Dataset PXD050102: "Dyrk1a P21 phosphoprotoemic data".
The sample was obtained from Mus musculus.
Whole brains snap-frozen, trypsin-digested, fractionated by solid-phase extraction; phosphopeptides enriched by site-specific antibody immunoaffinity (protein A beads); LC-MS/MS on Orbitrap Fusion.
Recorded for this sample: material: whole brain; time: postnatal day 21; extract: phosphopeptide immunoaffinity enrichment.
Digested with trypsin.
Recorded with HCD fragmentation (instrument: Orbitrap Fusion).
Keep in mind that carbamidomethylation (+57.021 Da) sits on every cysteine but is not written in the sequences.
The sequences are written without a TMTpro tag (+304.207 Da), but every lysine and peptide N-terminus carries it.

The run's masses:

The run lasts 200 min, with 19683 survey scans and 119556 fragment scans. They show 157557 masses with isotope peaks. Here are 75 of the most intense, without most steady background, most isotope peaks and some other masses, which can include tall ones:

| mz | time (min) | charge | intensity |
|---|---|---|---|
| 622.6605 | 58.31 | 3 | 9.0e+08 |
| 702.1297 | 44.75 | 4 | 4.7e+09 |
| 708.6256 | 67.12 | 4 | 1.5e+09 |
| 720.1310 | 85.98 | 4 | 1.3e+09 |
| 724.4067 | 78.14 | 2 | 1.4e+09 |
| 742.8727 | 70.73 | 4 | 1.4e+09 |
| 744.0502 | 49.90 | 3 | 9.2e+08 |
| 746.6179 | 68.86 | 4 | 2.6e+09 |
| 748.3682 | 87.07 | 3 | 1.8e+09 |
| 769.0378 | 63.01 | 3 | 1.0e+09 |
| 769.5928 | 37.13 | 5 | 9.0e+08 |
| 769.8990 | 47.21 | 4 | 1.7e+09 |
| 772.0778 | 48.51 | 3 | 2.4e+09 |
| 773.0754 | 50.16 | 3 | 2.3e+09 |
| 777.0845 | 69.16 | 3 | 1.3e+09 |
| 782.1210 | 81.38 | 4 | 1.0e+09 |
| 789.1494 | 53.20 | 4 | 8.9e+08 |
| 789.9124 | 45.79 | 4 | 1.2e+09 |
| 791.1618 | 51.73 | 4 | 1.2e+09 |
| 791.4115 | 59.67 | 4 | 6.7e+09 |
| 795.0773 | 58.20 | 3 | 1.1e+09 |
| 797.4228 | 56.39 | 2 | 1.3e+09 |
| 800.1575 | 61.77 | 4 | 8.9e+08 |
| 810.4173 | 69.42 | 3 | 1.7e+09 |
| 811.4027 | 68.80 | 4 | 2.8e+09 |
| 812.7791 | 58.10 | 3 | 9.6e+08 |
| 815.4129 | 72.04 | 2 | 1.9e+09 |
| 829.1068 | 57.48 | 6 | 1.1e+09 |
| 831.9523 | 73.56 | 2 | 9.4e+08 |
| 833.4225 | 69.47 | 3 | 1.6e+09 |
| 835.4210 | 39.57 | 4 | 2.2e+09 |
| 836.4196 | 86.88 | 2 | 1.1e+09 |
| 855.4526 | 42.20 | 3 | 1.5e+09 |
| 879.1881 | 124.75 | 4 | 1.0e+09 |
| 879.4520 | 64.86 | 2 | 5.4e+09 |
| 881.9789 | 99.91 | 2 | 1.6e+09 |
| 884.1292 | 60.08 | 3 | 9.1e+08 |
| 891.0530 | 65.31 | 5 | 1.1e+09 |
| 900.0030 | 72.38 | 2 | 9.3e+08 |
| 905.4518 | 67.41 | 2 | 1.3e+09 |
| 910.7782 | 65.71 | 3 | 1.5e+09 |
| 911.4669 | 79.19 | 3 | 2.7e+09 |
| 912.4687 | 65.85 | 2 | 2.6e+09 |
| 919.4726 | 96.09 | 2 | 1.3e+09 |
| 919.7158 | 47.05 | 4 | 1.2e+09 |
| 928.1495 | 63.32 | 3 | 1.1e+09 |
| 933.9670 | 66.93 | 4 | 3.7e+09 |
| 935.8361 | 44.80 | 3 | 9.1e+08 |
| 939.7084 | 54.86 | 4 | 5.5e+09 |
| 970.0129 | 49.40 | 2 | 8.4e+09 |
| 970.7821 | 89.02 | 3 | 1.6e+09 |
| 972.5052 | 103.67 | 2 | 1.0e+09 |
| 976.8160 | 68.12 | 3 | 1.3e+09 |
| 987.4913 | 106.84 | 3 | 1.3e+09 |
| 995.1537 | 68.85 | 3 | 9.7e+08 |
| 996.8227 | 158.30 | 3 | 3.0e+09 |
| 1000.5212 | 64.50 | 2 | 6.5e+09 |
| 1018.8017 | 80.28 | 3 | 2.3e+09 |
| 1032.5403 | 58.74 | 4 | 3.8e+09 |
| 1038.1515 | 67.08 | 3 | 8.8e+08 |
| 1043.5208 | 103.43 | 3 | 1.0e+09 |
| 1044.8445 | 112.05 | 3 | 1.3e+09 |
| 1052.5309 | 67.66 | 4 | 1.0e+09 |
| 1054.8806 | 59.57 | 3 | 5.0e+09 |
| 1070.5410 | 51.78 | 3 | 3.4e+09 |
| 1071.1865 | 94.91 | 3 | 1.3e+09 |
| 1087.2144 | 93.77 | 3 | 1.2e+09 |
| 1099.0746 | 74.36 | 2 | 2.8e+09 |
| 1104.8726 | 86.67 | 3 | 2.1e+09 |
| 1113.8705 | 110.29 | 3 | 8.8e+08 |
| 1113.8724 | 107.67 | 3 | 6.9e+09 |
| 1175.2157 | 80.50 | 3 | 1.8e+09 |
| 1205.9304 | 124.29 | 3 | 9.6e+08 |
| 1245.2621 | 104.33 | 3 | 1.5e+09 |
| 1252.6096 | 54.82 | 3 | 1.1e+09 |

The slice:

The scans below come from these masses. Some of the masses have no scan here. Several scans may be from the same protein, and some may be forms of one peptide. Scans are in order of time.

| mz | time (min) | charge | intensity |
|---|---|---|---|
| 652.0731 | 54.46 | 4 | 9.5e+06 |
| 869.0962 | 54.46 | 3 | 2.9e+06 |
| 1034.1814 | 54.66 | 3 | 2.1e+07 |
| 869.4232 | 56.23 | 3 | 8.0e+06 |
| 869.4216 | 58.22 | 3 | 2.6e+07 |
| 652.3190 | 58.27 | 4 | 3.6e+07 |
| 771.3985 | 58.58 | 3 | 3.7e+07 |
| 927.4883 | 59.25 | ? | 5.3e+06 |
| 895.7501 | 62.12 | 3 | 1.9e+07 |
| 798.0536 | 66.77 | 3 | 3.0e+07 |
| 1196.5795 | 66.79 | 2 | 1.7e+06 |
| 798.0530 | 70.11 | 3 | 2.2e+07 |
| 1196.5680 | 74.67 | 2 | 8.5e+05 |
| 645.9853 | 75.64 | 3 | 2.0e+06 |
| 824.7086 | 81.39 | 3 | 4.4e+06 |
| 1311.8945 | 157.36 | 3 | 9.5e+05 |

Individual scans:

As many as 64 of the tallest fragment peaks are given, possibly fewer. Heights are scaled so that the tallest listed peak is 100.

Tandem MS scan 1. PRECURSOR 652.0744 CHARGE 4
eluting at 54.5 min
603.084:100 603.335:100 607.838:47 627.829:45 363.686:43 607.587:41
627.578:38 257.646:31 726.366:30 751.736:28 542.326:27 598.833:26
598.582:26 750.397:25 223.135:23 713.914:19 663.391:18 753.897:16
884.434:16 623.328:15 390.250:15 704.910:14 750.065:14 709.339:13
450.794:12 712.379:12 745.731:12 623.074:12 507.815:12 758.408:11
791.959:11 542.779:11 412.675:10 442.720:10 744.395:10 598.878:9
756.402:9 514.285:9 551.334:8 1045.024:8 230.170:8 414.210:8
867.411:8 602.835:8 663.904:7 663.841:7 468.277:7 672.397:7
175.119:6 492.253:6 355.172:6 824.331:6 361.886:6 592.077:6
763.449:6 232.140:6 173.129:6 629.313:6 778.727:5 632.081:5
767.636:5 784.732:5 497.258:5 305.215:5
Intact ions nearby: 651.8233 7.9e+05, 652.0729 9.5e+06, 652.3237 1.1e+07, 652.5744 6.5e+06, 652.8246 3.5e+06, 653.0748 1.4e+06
Leading candidate: YKNS[+79.9663]LETVGTPDS[+79.9663]GRGR (prob. 99%)
From: Isoform 4 of Synaptotagmin-7 (Syt7, Q9R0N7-4) (or a close relative)
Explained peaks:
  175.12 y1+
  232.14 y2+
  223.14 y4++
  412.68 y7++
  468.28 b1+
  450.79 b2++
  507.82 b3++
  712.38 b6++
  514.29 y5-H3PO4+
  257.65 y5-H3PO4++
  629.31 y6-H3PO4+
  726.37 y7-H3PO4+
  363.69 y7-H3PO4++
  414.21 y8-H3PO4++
  884.43 y9-H3PO4+
  442.72 y9-H3PO4++
  492.25 y10-H3PO4++
  542.78 y11-H3PO4++
  663.84 y13-H3PO4++
  542.33 b4-H3PO4++
  663.39 b6-H3PO4++
  713.91 b7-H3PO4++
  753.90 b7-H2O++
  763.45 b8-H3PO4++
  791.96 b9-H3PO4++
  627.58 p-H3PO4++++
  305.22 tag ion
  627.83 p-H3PO4++++ M+1

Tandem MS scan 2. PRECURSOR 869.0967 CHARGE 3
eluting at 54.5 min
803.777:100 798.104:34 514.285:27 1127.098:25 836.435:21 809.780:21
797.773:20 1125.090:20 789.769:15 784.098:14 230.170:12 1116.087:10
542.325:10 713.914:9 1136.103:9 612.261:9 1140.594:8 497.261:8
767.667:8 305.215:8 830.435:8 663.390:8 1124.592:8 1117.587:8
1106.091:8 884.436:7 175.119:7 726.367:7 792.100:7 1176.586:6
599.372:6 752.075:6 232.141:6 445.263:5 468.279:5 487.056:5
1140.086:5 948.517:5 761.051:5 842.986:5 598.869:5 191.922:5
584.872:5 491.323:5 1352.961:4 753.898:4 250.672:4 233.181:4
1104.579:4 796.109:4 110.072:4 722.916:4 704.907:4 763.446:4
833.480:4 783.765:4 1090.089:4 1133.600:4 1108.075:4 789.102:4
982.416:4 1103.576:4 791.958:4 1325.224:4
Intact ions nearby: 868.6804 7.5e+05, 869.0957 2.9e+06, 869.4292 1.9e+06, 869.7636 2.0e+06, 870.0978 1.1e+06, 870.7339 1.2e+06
Same neutral mass as scan 1, at another charge and at about the same time. Shared peaks include that scan's b1+, y1+ and y2+.
Leading candidate: YKNS[+79.9663]LETVGTPDS[+79.9663]GRGR (prob. 99%)
From: Isoform 4 of Synaptotagmin-7 (Syt7, Q9R0N7-4) (or a close relative)
Explained peaks:
  175.12 y1+
  232.14 y2+
  445.26 y4+
  612.26 y5+
  982.42 y9+
  468.28 b1+
  514.29 y5-H3PO4+
  726.37 y7-H3PO4+
  884.44 y9-H3PO4+
  542.33 b4-H3PO4++
  598.87 b5-H3PO4++
  663.39 b6-H3PO4++
  713.91 b7-H3PO4++
  753.90 b7-H2O++
  763.45 b8-H3PO4++
  791.96 b9-H3PO4++
  948.52 b12-H3PO4++
  836.44 p-H3PO4+++
  305.22 tag ion
  599.37 b5-H3PO4++ M+1

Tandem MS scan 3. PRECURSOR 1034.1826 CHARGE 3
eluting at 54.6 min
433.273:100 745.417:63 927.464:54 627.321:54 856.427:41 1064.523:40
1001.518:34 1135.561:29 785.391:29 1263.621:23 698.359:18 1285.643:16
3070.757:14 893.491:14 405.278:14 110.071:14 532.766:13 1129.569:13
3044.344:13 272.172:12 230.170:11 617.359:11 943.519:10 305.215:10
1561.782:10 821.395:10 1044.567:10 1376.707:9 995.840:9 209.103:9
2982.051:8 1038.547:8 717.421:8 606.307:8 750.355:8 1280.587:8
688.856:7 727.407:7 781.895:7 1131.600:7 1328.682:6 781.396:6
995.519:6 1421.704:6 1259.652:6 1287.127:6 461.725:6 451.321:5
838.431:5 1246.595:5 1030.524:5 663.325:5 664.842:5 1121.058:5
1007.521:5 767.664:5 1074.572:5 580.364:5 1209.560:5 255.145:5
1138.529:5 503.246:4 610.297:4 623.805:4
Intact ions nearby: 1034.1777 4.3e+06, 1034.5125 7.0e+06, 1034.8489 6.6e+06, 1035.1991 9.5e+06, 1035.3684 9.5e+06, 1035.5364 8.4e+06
Leading candidate: QPSQPTTSQS[+79.9663]LGQLQAHAASAPGSNPR (prob. 98%)
From: Isoform 4 of Synaptotagmin-7 (Syt7, Q9R0N7-4) (or a close relative)
Explained peaks:
  272.17 y2+
  627.32 y6+
  698.36 y7+
  785.39 y8+
  856.43 y9+
  927.46 y10+
  1064.52 y11+
  532.77 y11++
  1135.56 y12+
  1263.62 y13+
  1376.71 y14+
  688.86 y14++
  1561.78 y16+
  781.40 y16++
  433.27 b1+
  617.36 b3+
  745.42 b4+
  943.52 b6+
  1044.57 b7+
  1131.60 b8+
  1259.65 b9+
  255.15 y2-NH3+
  610.30 y6-NH3+
  1246.60 y13-NH3+
  623.81 y13-NH3++
  1030.52 y21-H3PO4++
  1129.57 y23-H3PO4++
  1285.64 y26-H3PO4++
  727.41 b4-H2O+
  1328.68 b10-H3PO4+
  1038.55 b17-H3PO4++
  405.28 a1+
  717.42 a4+
  1001.52 p-H3PO4+++
  209.10 int(AH)
  110.07 immonium H
  305.22 tag ion
  781.90 y16++ M+1

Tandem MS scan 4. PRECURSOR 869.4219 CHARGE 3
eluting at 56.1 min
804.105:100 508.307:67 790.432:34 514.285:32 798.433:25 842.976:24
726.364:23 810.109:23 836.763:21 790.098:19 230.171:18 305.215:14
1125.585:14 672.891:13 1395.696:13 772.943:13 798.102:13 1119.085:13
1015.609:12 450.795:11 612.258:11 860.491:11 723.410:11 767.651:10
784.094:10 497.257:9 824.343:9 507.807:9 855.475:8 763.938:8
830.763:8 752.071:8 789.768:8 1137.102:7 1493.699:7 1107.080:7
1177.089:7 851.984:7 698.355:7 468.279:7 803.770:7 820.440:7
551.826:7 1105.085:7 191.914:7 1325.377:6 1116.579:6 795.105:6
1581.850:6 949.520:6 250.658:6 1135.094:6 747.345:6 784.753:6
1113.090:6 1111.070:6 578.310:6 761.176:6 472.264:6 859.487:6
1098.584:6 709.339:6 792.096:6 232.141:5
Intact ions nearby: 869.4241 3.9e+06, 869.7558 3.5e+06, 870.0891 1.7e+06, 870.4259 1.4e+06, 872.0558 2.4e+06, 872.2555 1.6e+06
Compared with scan 1, the neutral mass is about 0.98 Da heavier. Recurring here: scan 1's b1+, b2++ and y2+. Moved by the same mass, divided by the ion's charge: that scan's b3++ to 508.31.
Leading candidate: YKN[+0.9840]S[+79.9663]LETVGTPDS[+79.9663]GRGR (prob. 80%)
From: Isoform 4 of Synaptotagmin-7 (Syt7, Q9R0N7-4) (or a close relative), if the peptide is right
Explained peaks:
  232.14 y2+
  612.26 y5+
  824.34 y7+
  468.28 b1+
  450.80 b2++
  1015.61 b3+
  508.31 b3++
  514.29 y5-H3PO4+
  726.36 y7-H3PO4+
  747.35 y14-H3PO4++
  763.94 b8-H3PO4++
  842.98 b10-H3PO4++
  836.76 p-H3PO4+++
  305.22 tag ion

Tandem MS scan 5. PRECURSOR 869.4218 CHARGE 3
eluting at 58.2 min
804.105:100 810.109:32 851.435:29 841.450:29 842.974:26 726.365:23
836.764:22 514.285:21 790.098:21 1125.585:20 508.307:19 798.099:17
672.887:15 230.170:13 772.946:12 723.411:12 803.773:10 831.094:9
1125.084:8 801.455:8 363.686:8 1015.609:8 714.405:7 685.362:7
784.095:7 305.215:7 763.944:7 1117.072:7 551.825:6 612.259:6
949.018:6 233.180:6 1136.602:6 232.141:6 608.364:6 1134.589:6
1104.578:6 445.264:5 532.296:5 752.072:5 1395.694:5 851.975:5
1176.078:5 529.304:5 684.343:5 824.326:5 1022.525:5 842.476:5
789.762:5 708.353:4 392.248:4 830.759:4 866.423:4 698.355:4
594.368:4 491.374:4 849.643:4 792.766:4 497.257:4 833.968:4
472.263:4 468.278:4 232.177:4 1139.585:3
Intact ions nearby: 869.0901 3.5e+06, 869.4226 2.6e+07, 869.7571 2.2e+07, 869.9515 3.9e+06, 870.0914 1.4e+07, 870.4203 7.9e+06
Against scan 1, the neutral mass is about 0.98 Da heavier. Recurring here: that scan's b1+ and y2+. Moved by the same mass, divided by the ion's charge: scan 1's b3++ to 508.31.
Leading candidate: YKN[+0.9840]SLET[+79.9663]VGTPDS[+79.9663]GRGR (prob. 85%)
From: Isoform 4 of Synaptotagmin-7 (Syt7, Q9R0N7-4) (or a close relative)
Explained peaks:
  232.14 y2+
  445.26 y4+
  612.26 y5+
  468.28 b1+
  1015.61 b3+
  508.31 b3++
  551.83 b4++
  608.36 b5++
  672.89 b6++
  841.45 b9++
  514.29 y5-H3PO4+
  726.37 y7-H3PO4+
  363.69 y7-H3PO4++
  714.41 b7-H3PO4++
  763.94 b8-H3PO4++
  842.97 b10-H3PO4++
  949.02 b12-H3PO4++
  836.76 p-H3PO4+++
  305.22 tag ion

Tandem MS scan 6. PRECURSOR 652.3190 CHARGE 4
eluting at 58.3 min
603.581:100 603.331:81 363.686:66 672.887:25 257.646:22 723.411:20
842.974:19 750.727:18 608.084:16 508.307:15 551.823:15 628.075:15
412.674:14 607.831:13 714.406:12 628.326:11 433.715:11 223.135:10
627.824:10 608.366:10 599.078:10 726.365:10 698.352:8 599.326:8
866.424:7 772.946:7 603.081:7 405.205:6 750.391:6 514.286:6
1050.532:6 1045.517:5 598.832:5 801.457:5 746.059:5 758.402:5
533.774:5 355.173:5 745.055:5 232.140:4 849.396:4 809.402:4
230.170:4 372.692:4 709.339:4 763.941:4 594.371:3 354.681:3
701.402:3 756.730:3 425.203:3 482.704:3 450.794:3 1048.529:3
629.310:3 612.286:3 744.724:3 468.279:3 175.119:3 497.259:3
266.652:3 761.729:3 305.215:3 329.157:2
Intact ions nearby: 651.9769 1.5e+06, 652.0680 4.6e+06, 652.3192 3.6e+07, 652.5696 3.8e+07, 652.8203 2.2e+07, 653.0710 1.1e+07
The same neutral mass as scan 5, at another charge and at about the same time. Shared peaks include scan 5's b1+, b3++, b4++, b5++, b6++ and y2+.
Leading candidate: YKN[+0.9840]SLET[+79.9663]VGTPDS[+79.9663]GRGR (prob. 90%)
From: Isoform 4 of Synaptotagmin-7 (Syt7, Q9R0N7-4) (or a close relative)
Explained peaks:
  175.12 y1+
  232.14 y2+
  223.14 y4++
  412.67 y7++
  468.28 b1+
  450.79 b2++
  508.31 b3++
  551.82 b4++
  608.37 b5++
  672.89 b6++
  514.29 y5-H3PO4+
  257.65 y5-H3PO4++
  629.31 y6-H3PO4+
  726.37 y7-H3PO4+
  363.69 y7-H3PO4++
  482.70 y9-H2O++
  714.41 b7-H3PO4++
  763.94 b8-H3PO4++
  842.97 b10-H3PO4++
  627.82 p-H3PO4++++
  305.22 tag ion
  628.08 p-H3PO4++++ M+1
  628.33 p-H3PO4++++ M+2

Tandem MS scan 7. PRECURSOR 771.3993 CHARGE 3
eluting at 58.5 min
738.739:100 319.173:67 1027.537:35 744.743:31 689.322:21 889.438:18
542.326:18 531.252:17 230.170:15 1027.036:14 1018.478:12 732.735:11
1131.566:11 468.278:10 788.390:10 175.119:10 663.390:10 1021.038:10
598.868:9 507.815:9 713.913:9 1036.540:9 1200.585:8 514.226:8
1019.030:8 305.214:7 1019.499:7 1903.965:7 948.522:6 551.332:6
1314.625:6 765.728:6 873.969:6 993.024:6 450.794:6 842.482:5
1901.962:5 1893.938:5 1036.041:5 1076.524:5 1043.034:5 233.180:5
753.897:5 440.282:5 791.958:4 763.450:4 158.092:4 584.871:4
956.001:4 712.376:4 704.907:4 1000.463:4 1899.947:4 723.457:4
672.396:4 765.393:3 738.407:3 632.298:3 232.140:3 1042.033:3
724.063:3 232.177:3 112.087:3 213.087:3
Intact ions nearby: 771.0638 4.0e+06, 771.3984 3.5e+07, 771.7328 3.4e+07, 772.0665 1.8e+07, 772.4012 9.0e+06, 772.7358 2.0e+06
Against scan 2, this peptide measures about 293.09 Da lighter. Shared peaks include scan 2's b1+, y1+ and y2+. Moved by the same mass: that scan's y5+ to 319.17 (y3+ here), y9+ to 689.32 (y7+ here).
Leading candidate: YKNS[+79.9663]LETVGTPDSGR (prob. 99%)
From: Isoform 4 of Synaptotagmin-7 (Syt7, Q9R0N7-4) (or a close relative)
Explained peaks:
  175.12 y1+
  232.14 y2+
  319.17 y3+
  531.25 y5+
  632.30 y6+
  689.32 y7+
  788.39 y8+
  889.44 y9+
  1018.48 y10+
  1131.57 y11+
  468.28 b1+
  450.79 b2++
  507.82 b3++
  712.38 b6++
  158.09 y1-NH3+
  514.23 y5-NH3+
  1000.46 y10-H2O+
  1200.59 y12-H3PO4+
  1314.63 y13-H3PO4+
  873.97 y14-H3PO4++
  542.33 b4-H3PO4++
  598.87 b5-H3PO4++
  663.39 b6-H3PO4++
  713.91 b7-H3PO4++
  753.90 b7-H2O++
  763.45 b8-H3PO4++
  791.96 b9-H3PO4++
  842.48 b10-H3PO4++
  948.52 b12-H3PO4++
  440.28 a1+
  738.74 p-H3PO4+++
  765.39 p-H2O+++
  765.73 p-NH3+++
  213.09 int(PD)
  112.09 immonium R-NH3
  305.21 tag ion

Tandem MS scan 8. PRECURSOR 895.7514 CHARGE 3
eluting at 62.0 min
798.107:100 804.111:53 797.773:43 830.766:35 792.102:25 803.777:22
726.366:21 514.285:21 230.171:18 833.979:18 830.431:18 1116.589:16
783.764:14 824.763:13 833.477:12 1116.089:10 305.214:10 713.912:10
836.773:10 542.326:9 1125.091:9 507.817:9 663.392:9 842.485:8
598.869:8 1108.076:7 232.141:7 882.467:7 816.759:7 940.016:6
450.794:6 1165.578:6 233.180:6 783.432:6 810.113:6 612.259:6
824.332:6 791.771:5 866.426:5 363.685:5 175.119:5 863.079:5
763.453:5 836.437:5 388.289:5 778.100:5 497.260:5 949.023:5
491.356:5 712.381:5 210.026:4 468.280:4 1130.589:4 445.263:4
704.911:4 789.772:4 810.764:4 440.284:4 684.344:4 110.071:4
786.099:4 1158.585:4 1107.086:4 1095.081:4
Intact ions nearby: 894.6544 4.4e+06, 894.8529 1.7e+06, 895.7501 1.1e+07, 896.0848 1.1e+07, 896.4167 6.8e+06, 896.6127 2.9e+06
Leading candidate: unknown

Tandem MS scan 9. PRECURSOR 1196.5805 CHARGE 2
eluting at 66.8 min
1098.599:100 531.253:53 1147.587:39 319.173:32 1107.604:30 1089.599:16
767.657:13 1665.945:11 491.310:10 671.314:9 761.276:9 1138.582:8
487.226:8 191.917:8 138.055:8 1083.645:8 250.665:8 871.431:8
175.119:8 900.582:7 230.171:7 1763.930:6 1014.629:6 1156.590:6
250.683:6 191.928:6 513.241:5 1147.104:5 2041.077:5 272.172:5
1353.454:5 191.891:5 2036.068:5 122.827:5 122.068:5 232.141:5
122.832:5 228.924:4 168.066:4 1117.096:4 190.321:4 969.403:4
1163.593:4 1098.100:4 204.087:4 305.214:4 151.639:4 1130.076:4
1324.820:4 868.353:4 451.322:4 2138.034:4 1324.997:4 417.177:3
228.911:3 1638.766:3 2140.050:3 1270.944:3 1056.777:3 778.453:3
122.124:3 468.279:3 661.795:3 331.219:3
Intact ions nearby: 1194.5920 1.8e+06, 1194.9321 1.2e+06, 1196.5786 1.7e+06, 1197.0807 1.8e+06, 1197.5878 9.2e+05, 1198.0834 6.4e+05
Against scan 7, this peptide measures about 79.97 Da heavier. Recurring here: scan 7's b1+, y1+, y2+, y3+ and y5+. Shifted by that mass: scan 7's y8+ to 868.35, y9+ to 969.40.
Leading candidate: YKNS[+79.9663]LETVGT[+79.9663]PDSGR (prob. 99%)
From: Isoform 4 of Synaptotagmin-7 (Syt7, Q9R0N7-4) (or a close relative)
Explained peaks:
  175.12 y1+
  232.14 y2+
  319.17 y3+
  531.25 y5+
  868.35 y8+
  969.40 y9+
  468.28 b1+
  900.58 b2+
  1014.63 b3+
  417.18 y4-NH3+
  513.24 y5-H2O+
  671.31 y7-H3PO4+
  871.43 y9-H3PO4+
  1083.65 b4-H3PO4+
  1763.93 b10-H3PO4+
  1147.59 p-H3PO4++
  305.21 tag ion

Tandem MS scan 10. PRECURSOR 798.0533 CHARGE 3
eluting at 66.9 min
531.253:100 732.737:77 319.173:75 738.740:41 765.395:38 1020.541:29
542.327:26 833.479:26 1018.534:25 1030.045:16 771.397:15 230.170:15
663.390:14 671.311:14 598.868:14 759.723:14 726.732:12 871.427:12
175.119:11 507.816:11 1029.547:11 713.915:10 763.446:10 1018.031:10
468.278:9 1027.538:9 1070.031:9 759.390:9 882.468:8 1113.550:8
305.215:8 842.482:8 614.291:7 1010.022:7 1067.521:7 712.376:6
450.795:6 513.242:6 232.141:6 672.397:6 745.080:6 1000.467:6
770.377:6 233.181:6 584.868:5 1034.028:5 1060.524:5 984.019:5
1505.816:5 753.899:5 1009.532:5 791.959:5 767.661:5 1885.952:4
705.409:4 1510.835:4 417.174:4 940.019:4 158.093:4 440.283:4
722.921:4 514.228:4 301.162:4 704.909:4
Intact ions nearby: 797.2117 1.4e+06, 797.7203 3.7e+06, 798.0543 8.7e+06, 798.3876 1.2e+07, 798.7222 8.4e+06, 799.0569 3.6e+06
Same neutral mass as scan 9, at another charge and at about the same time. The peaks in common include scan 9's b1+, y1+, y2+, y3+ and y5+.
Leading candidate: YKNS[+79.9663]LETVGT[+79.9663]PDSGR (prob. 99%)
From: Isoform 4 of Synaptotagmin-7 (Syt7, Q9R0N7-4) (or a close relative)
Explained peaks:
  175.12 y1+
  232.14 y2+
  319.17 y3+
  531.25 y5+
  468.28 b1+
  450.80 b2++
  507.82 b3++
  712.38 b6++
  158.09 y1-NH3+
  301.16 y3-H2O+
  417.17 y4-NH3+
  513.24 y5-H2O+
  514.23 y5-NH3+
  614.29 y6-H3PO4+
  671.31 y7-H3PO4+
  770.38 y8-H3PO4+
  871.43 y9-H3PO4+
  1000.47 y10-H3PO4+
  1113.55 y11-H3PO4+
  542.33 b4-H3PO4++
  598.87 b5-H3PO4++
  663.39 b6-H3PO4++
  713.92 b7-H3PO4++
  753.90 b7-H2O++
  763.45 b8-H3PO4++
  791.96 b9-H3PO4++
  882.47 b10-H3PO4++
  1060.52 b14-H3PO4++
  440.28 a1+
  765.40 p-H3PO4+++
  305.22 tag ion

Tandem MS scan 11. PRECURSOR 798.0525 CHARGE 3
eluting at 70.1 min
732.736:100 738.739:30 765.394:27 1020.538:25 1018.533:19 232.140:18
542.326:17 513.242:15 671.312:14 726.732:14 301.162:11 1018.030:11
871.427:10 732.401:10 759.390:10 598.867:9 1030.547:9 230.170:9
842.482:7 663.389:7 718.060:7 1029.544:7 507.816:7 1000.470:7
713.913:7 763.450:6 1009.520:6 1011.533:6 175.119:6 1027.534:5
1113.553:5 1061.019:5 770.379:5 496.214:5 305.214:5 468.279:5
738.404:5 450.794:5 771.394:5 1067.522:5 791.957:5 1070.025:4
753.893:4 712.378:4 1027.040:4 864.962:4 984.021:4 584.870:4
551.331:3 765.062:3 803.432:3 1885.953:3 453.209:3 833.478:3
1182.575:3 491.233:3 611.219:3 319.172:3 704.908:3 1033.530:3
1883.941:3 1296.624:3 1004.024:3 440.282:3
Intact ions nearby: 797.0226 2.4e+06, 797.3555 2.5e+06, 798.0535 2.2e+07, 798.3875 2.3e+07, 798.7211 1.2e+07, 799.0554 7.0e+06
The same precursor as scan 10, but 3 min later. A modification may sit on another residue here, which would move the fragments between the two sites. Shared peaks include scan 10's b1+, b2++, b3++, b6++, y1+ and y2+.
Leading candidate: YKNS[+79.9663]LETVGTPDS[+79.9663]GR (prob. 99%)
From: Isoform 4 of Synaptotagmin-7 (Syt7, Q9R0N7-4) (or a close relative)
Explained peaks:
  175.12 y1+
  232.14 y2+
  611.22 y5+
  468.28 b1+
  450.79 b2++
  507.82 b3++
  712.38 b6++
  301.16 y3-H3PO4+
  513.24 y5-H3PO4+
  671.31 y7-H3PO4+
  770.38 y8-H3PO4+
  871.43 y9-H3PO4+
  1000.47 y10-H3PO4+
  1113.55 y11-H3PO4+
  542.33 b4-H3PO4++
  598.87 b5-H3PO4++
  663.39 b6-H3PO4++
  713.91 b7-H3PO4++
  753.89 b7-H2O++
  763.45 b8-H3PO4++
  803.43 b8-H2O++
  791.96 b9-H3PO4++
  842.48 b10-H3PO4++
  440.28 a1+
  765.39 p-H3PO4+++
  305.21 tag ion

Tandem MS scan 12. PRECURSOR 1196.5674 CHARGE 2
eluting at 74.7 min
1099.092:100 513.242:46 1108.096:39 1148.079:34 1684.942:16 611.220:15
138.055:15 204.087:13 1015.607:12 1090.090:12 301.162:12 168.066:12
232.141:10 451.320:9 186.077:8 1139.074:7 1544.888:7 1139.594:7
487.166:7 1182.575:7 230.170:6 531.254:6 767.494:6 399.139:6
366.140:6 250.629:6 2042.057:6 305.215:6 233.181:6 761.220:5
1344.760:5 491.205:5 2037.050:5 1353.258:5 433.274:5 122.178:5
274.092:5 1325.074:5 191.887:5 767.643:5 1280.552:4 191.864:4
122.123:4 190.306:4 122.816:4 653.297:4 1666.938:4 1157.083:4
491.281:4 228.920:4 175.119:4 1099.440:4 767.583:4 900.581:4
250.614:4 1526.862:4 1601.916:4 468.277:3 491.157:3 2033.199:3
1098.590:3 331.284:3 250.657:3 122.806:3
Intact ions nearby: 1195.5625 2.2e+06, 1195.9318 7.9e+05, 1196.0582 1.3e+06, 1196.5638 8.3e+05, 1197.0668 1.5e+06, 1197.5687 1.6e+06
Same neutral mass as scan 11, in a different charge state, but 5 min later. A modification may sit on another residue here, which would move the fragments between the two sites. Shared peaks include scan 11's b1+, y1+, y2+ and y5+.
Leading candidate: YKNSLETVGT[+79.9663]PDS[+79.9663]GR (prob. 55%); alternatively YKNS[+79.9663]LETVGTPDS[+79.9663]GR (prob. 20%); alternatively YKNSLET[+79.9663]VGTPDS[+79.9663]GR (prob. 15%)
From: Isoform 4 of Synaptotagmin-7 (Syt7, Q9R0N7-4) (or a close relative)
Explained peaks (top candidate):
  175.12 y1+
  232.14 y2+
  399.14 y3+
  611.22 y5+
  468.28 b1+
  900.58 b2+
  301.16 y3-H3PO4+
  513.24 y5-H3PO4+
  1280.55 y12-H3PO4+
  1526.86 b8-NH3+
  305.22 tag ion

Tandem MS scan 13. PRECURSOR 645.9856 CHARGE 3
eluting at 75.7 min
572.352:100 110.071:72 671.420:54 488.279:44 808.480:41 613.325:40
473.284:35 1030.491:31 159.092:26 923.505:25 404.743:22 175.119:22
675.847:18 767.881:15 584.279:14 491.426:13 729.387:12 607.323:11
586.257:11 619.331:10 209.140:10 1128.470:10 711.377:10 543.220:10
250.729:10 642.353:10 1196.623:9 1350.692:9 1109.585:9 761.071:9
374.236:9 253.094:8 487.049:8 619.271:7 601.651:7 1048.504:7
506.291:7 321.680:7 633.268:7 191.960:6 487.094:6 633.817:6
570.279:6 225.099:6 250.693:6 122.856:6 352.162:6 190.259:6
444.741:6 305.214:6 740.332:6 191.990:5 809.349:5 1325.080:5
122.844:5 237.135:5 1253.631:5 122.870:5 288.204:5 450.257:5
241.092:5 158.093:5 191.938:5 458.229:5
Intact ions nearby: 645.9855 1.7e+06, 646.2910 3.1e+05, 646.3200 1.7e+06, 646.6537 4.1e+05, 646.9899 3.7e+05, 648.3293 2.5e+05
Leading candidate: S[+79.9663]NPGSWDHVVGQIR (prob. 99%)
From: Isoform 4 of Synaptotagmin-7 (Syt7, Q9R0N7-4) (or a close relative)
Explained peaks:
  175.12 y1+
  288.20 y2+
  473.28 y4+
  572.35 y5+
  671.42 y6+
  808.48 y7+
  404.74 y7++
  923.51 y8+
  1109.59 y9+
  1196.62 y10+
  1253.63 y11+
  1350.69 y12+
  675.85 y12++
  586.26 b2+
  740.33 b4+
  1128.47 b7+
  633.27 b8++
  158.09 y1-NH3+
  488.28 b2-H3PO4+
  642.35 b4-H3PO4+
  729.39 b5-H3PO4+
  809.35 b5-H2O+
  1030.49 b7-H3PO4+
  584.28 b8-H3PO4++
  633.82 b9-H3PO4++
  613.33 p-H3PO4+++
  209.14 int(HV-CO)
  225.10 int(DH-CO)
  237.14 int(HV)
  253.09 int(DH)
  352.16 int(DHV)
  543.22 int(PGSWD)
  110.07 immonium H
  159.09 immonium W
  305.21 tag ion

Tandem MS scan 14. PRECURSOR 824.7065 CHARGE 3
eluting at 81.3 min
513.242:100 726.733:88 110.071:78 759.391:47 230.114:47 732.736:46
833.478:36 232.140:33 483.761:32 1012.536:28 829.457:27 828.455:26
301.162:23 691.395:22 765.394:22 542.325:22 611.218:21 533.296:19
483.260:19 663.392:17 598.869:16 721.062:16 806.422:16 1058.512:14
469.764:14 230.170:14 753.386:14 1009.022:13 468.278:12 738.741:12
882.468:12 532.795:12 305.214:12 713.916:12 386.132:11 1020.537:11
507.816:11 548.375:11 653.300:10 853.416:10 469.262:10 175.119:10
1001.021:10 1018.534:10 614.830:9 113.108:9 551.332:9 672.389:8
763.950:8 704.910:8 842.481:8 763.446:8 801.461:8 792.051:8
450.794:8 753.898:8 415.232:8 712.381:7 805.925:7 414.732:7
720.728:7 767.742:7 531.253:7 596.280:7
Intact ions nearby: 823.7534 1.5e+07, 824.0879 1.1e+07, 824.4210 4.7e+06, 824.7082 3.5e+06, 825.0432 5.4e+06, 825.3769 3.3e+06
Against scan 9, this peptide measures about 79.95 Da heavier. The peaks in common include scan 9's b1+, y1+ and y2+. Moved by the same mass: scan 9's y5+ to 611.22.
Leading candidate: YKNS[+79.9663]LETVGT[+79.9663]PDS[+79.9663]GR (prob. 90%)
From: Isoform 4 of Synaptotagmin-7 (Syt7, Q9R0N7-4) (or a close relative)
Explained peaks:
  175.12 y1+
  232.14 y2+
  611.22 y5+
  468.28 b1+
  450.79 b2++
  507.82 b3++
  712.38 b6++
  301.16 y3-H3PO4+
  513.24 y5-H3PO4+
  542.33 b4-H3PO4++
  598.87 b5-H3PO4++
  663.39 b6-H3PO4++
  713.92 b7-H3PO4++
  753.90 b7-H2O++
  763.45 b8-H3PO4++
  882.47 b10-H3PO4++
  792.05 p-H3PO4+++
  305.21 tag ion
  763.95 b8-H3PO4++ M+1

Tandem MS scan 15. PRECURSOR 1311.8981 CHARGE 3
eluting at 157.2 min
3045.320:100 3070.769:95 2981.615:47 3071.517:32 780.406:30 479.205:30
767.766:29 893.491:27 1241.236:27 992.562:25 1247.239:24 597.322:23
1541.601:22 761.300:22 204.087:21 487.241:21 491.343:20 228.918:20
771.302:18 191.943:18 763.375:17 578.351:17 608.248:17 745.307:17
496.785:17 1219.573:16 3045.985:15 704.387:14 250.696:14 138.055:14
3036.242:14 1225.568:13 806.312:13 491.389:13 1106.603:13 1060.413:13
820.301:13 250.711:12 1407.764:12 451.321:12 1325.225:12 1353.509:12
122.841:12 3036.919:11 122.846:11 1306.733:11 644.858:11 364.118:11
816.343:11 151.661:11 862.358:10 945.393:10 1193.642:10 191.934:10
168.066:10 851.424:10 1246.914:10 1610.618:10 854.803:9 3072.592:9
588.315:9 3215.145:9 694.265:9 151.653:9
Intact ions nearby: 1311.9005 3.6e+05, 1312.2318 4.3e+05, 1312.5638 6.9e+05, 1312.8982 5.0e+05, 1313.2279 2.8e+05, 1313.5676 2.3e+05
Leading candidate: SSVSDLVNSLTSEM[+15.9949]LMLS[+79.9663]PGS[+79.9663]EEDEAHEGCSR (prob. 98%)
From: Isoform 4 of Synaptotagmin-7 (Syt7, Q9R0N7-4) (or a close relative)
Explained peaks:
  479.21 y4+
  608.25 y5+
  745.31 y6+
  816.34 y7+
  945.39 y8+
  1060.41 y9+
  820.30 y14++
  578.35 b3+
  780.41 b5+
  893.49 b6+
  992.56 b7+
  1106.60 b8+
  1193.64 b9+
  1306.73 b10+
  1407.76 b11+
  694.27 y12-H3PO4++
  1541.60 y14-H3PO4+
  771.30 y14-H3PO4++
  854.80 y15-H3PO4++
  364.12 int(SEM[+15.9949])

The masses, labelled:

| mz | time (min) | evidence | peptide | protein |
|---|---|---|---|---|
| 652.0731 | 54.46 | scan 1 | YKNS[+79.9663]LETVGTPDS[+79.9663]GRGR | Syt7 (or a close relative) |
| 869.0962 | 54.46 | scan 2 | YKNS[+79.9663]LETVGTPDS[+79.9663]GRGR | Syt7 (or a close relative) |
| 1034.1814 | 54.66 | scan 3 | QPSQPTTSQS[+79.9663]LGQLQAHAASAPGSNPR | Syt7 (or a close relative) |
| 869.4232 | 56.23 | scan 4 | YKN[+0.9840]S[+79.9663]LETVGTPDS[+79.9663]GRGR (uncertain) | Syt7 (or a close relative), if the peptide is right |
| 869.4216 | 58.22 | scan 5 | YKN[+0.9840]SLET[+79.9663]VGTPDS[+79.9663]GRGR | Syt7 (or a close relative) |
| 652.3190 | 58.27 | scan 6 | YKN[+0.9840]SLET[+79.9663]VGTPDS[+79.9663]GRGR | Syt7 (or a close relative) |
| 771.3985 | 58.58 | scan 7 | YKNS[+79.9663]LETVGTPDSGR | Syt7 (or a close relative) |
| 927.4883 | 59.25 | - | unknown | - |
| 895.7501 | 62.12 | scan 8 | unknown | - |
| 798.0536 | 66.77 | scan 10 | YKNS[+79.9663]LETVGT[+79.9663]PDSGR | Syt7 (or a close relative) |
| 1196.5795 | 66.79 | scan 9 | YKNS[+79.9663]LETVGT[+79.9663]PDSGR | Syt7 (or a close relative) |
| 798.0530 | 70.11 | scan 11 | YKNS[+79.9663]LETVGTPDS[+79.9663]GR | Syt7 (or a close relative) |
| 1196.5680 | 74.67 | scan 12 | YKNSLETVGT[+79.9663]PDS[+79.9663]GR (site uncertain) | Syt7 (or a close relative) |
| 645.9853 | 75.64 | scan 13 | S[+79.9663]NPGSWDHVVGQIR | Syt7 (or a close relative) |
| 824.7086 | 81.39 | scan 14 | YKNS[+79.9663]LETVGT[+79.9663]PDS[+79.9663]GR | Syt7 (or a close relative) |
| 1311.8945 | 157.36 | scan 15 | SSVSDLVNSLTSEM[+15.9949]LMLS[+79.9663]PGS[+79.9663]EEDEAHEGCSR | Syt7 (or a close relative) |

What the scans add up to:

- Scans 1, 2, 3, 5, 6, 7, 9, 10, 11, 12, 13, 14 and 15: 5 peptides of Isoform 4 of Synaptotagmin-7 (Syt7, Q9R0N7-4). These scans cover residues 49-65, 120-146, 172-185 and 266-297 of its 567 residues. Each could also come from a close relative. Scan 4 may belong here too.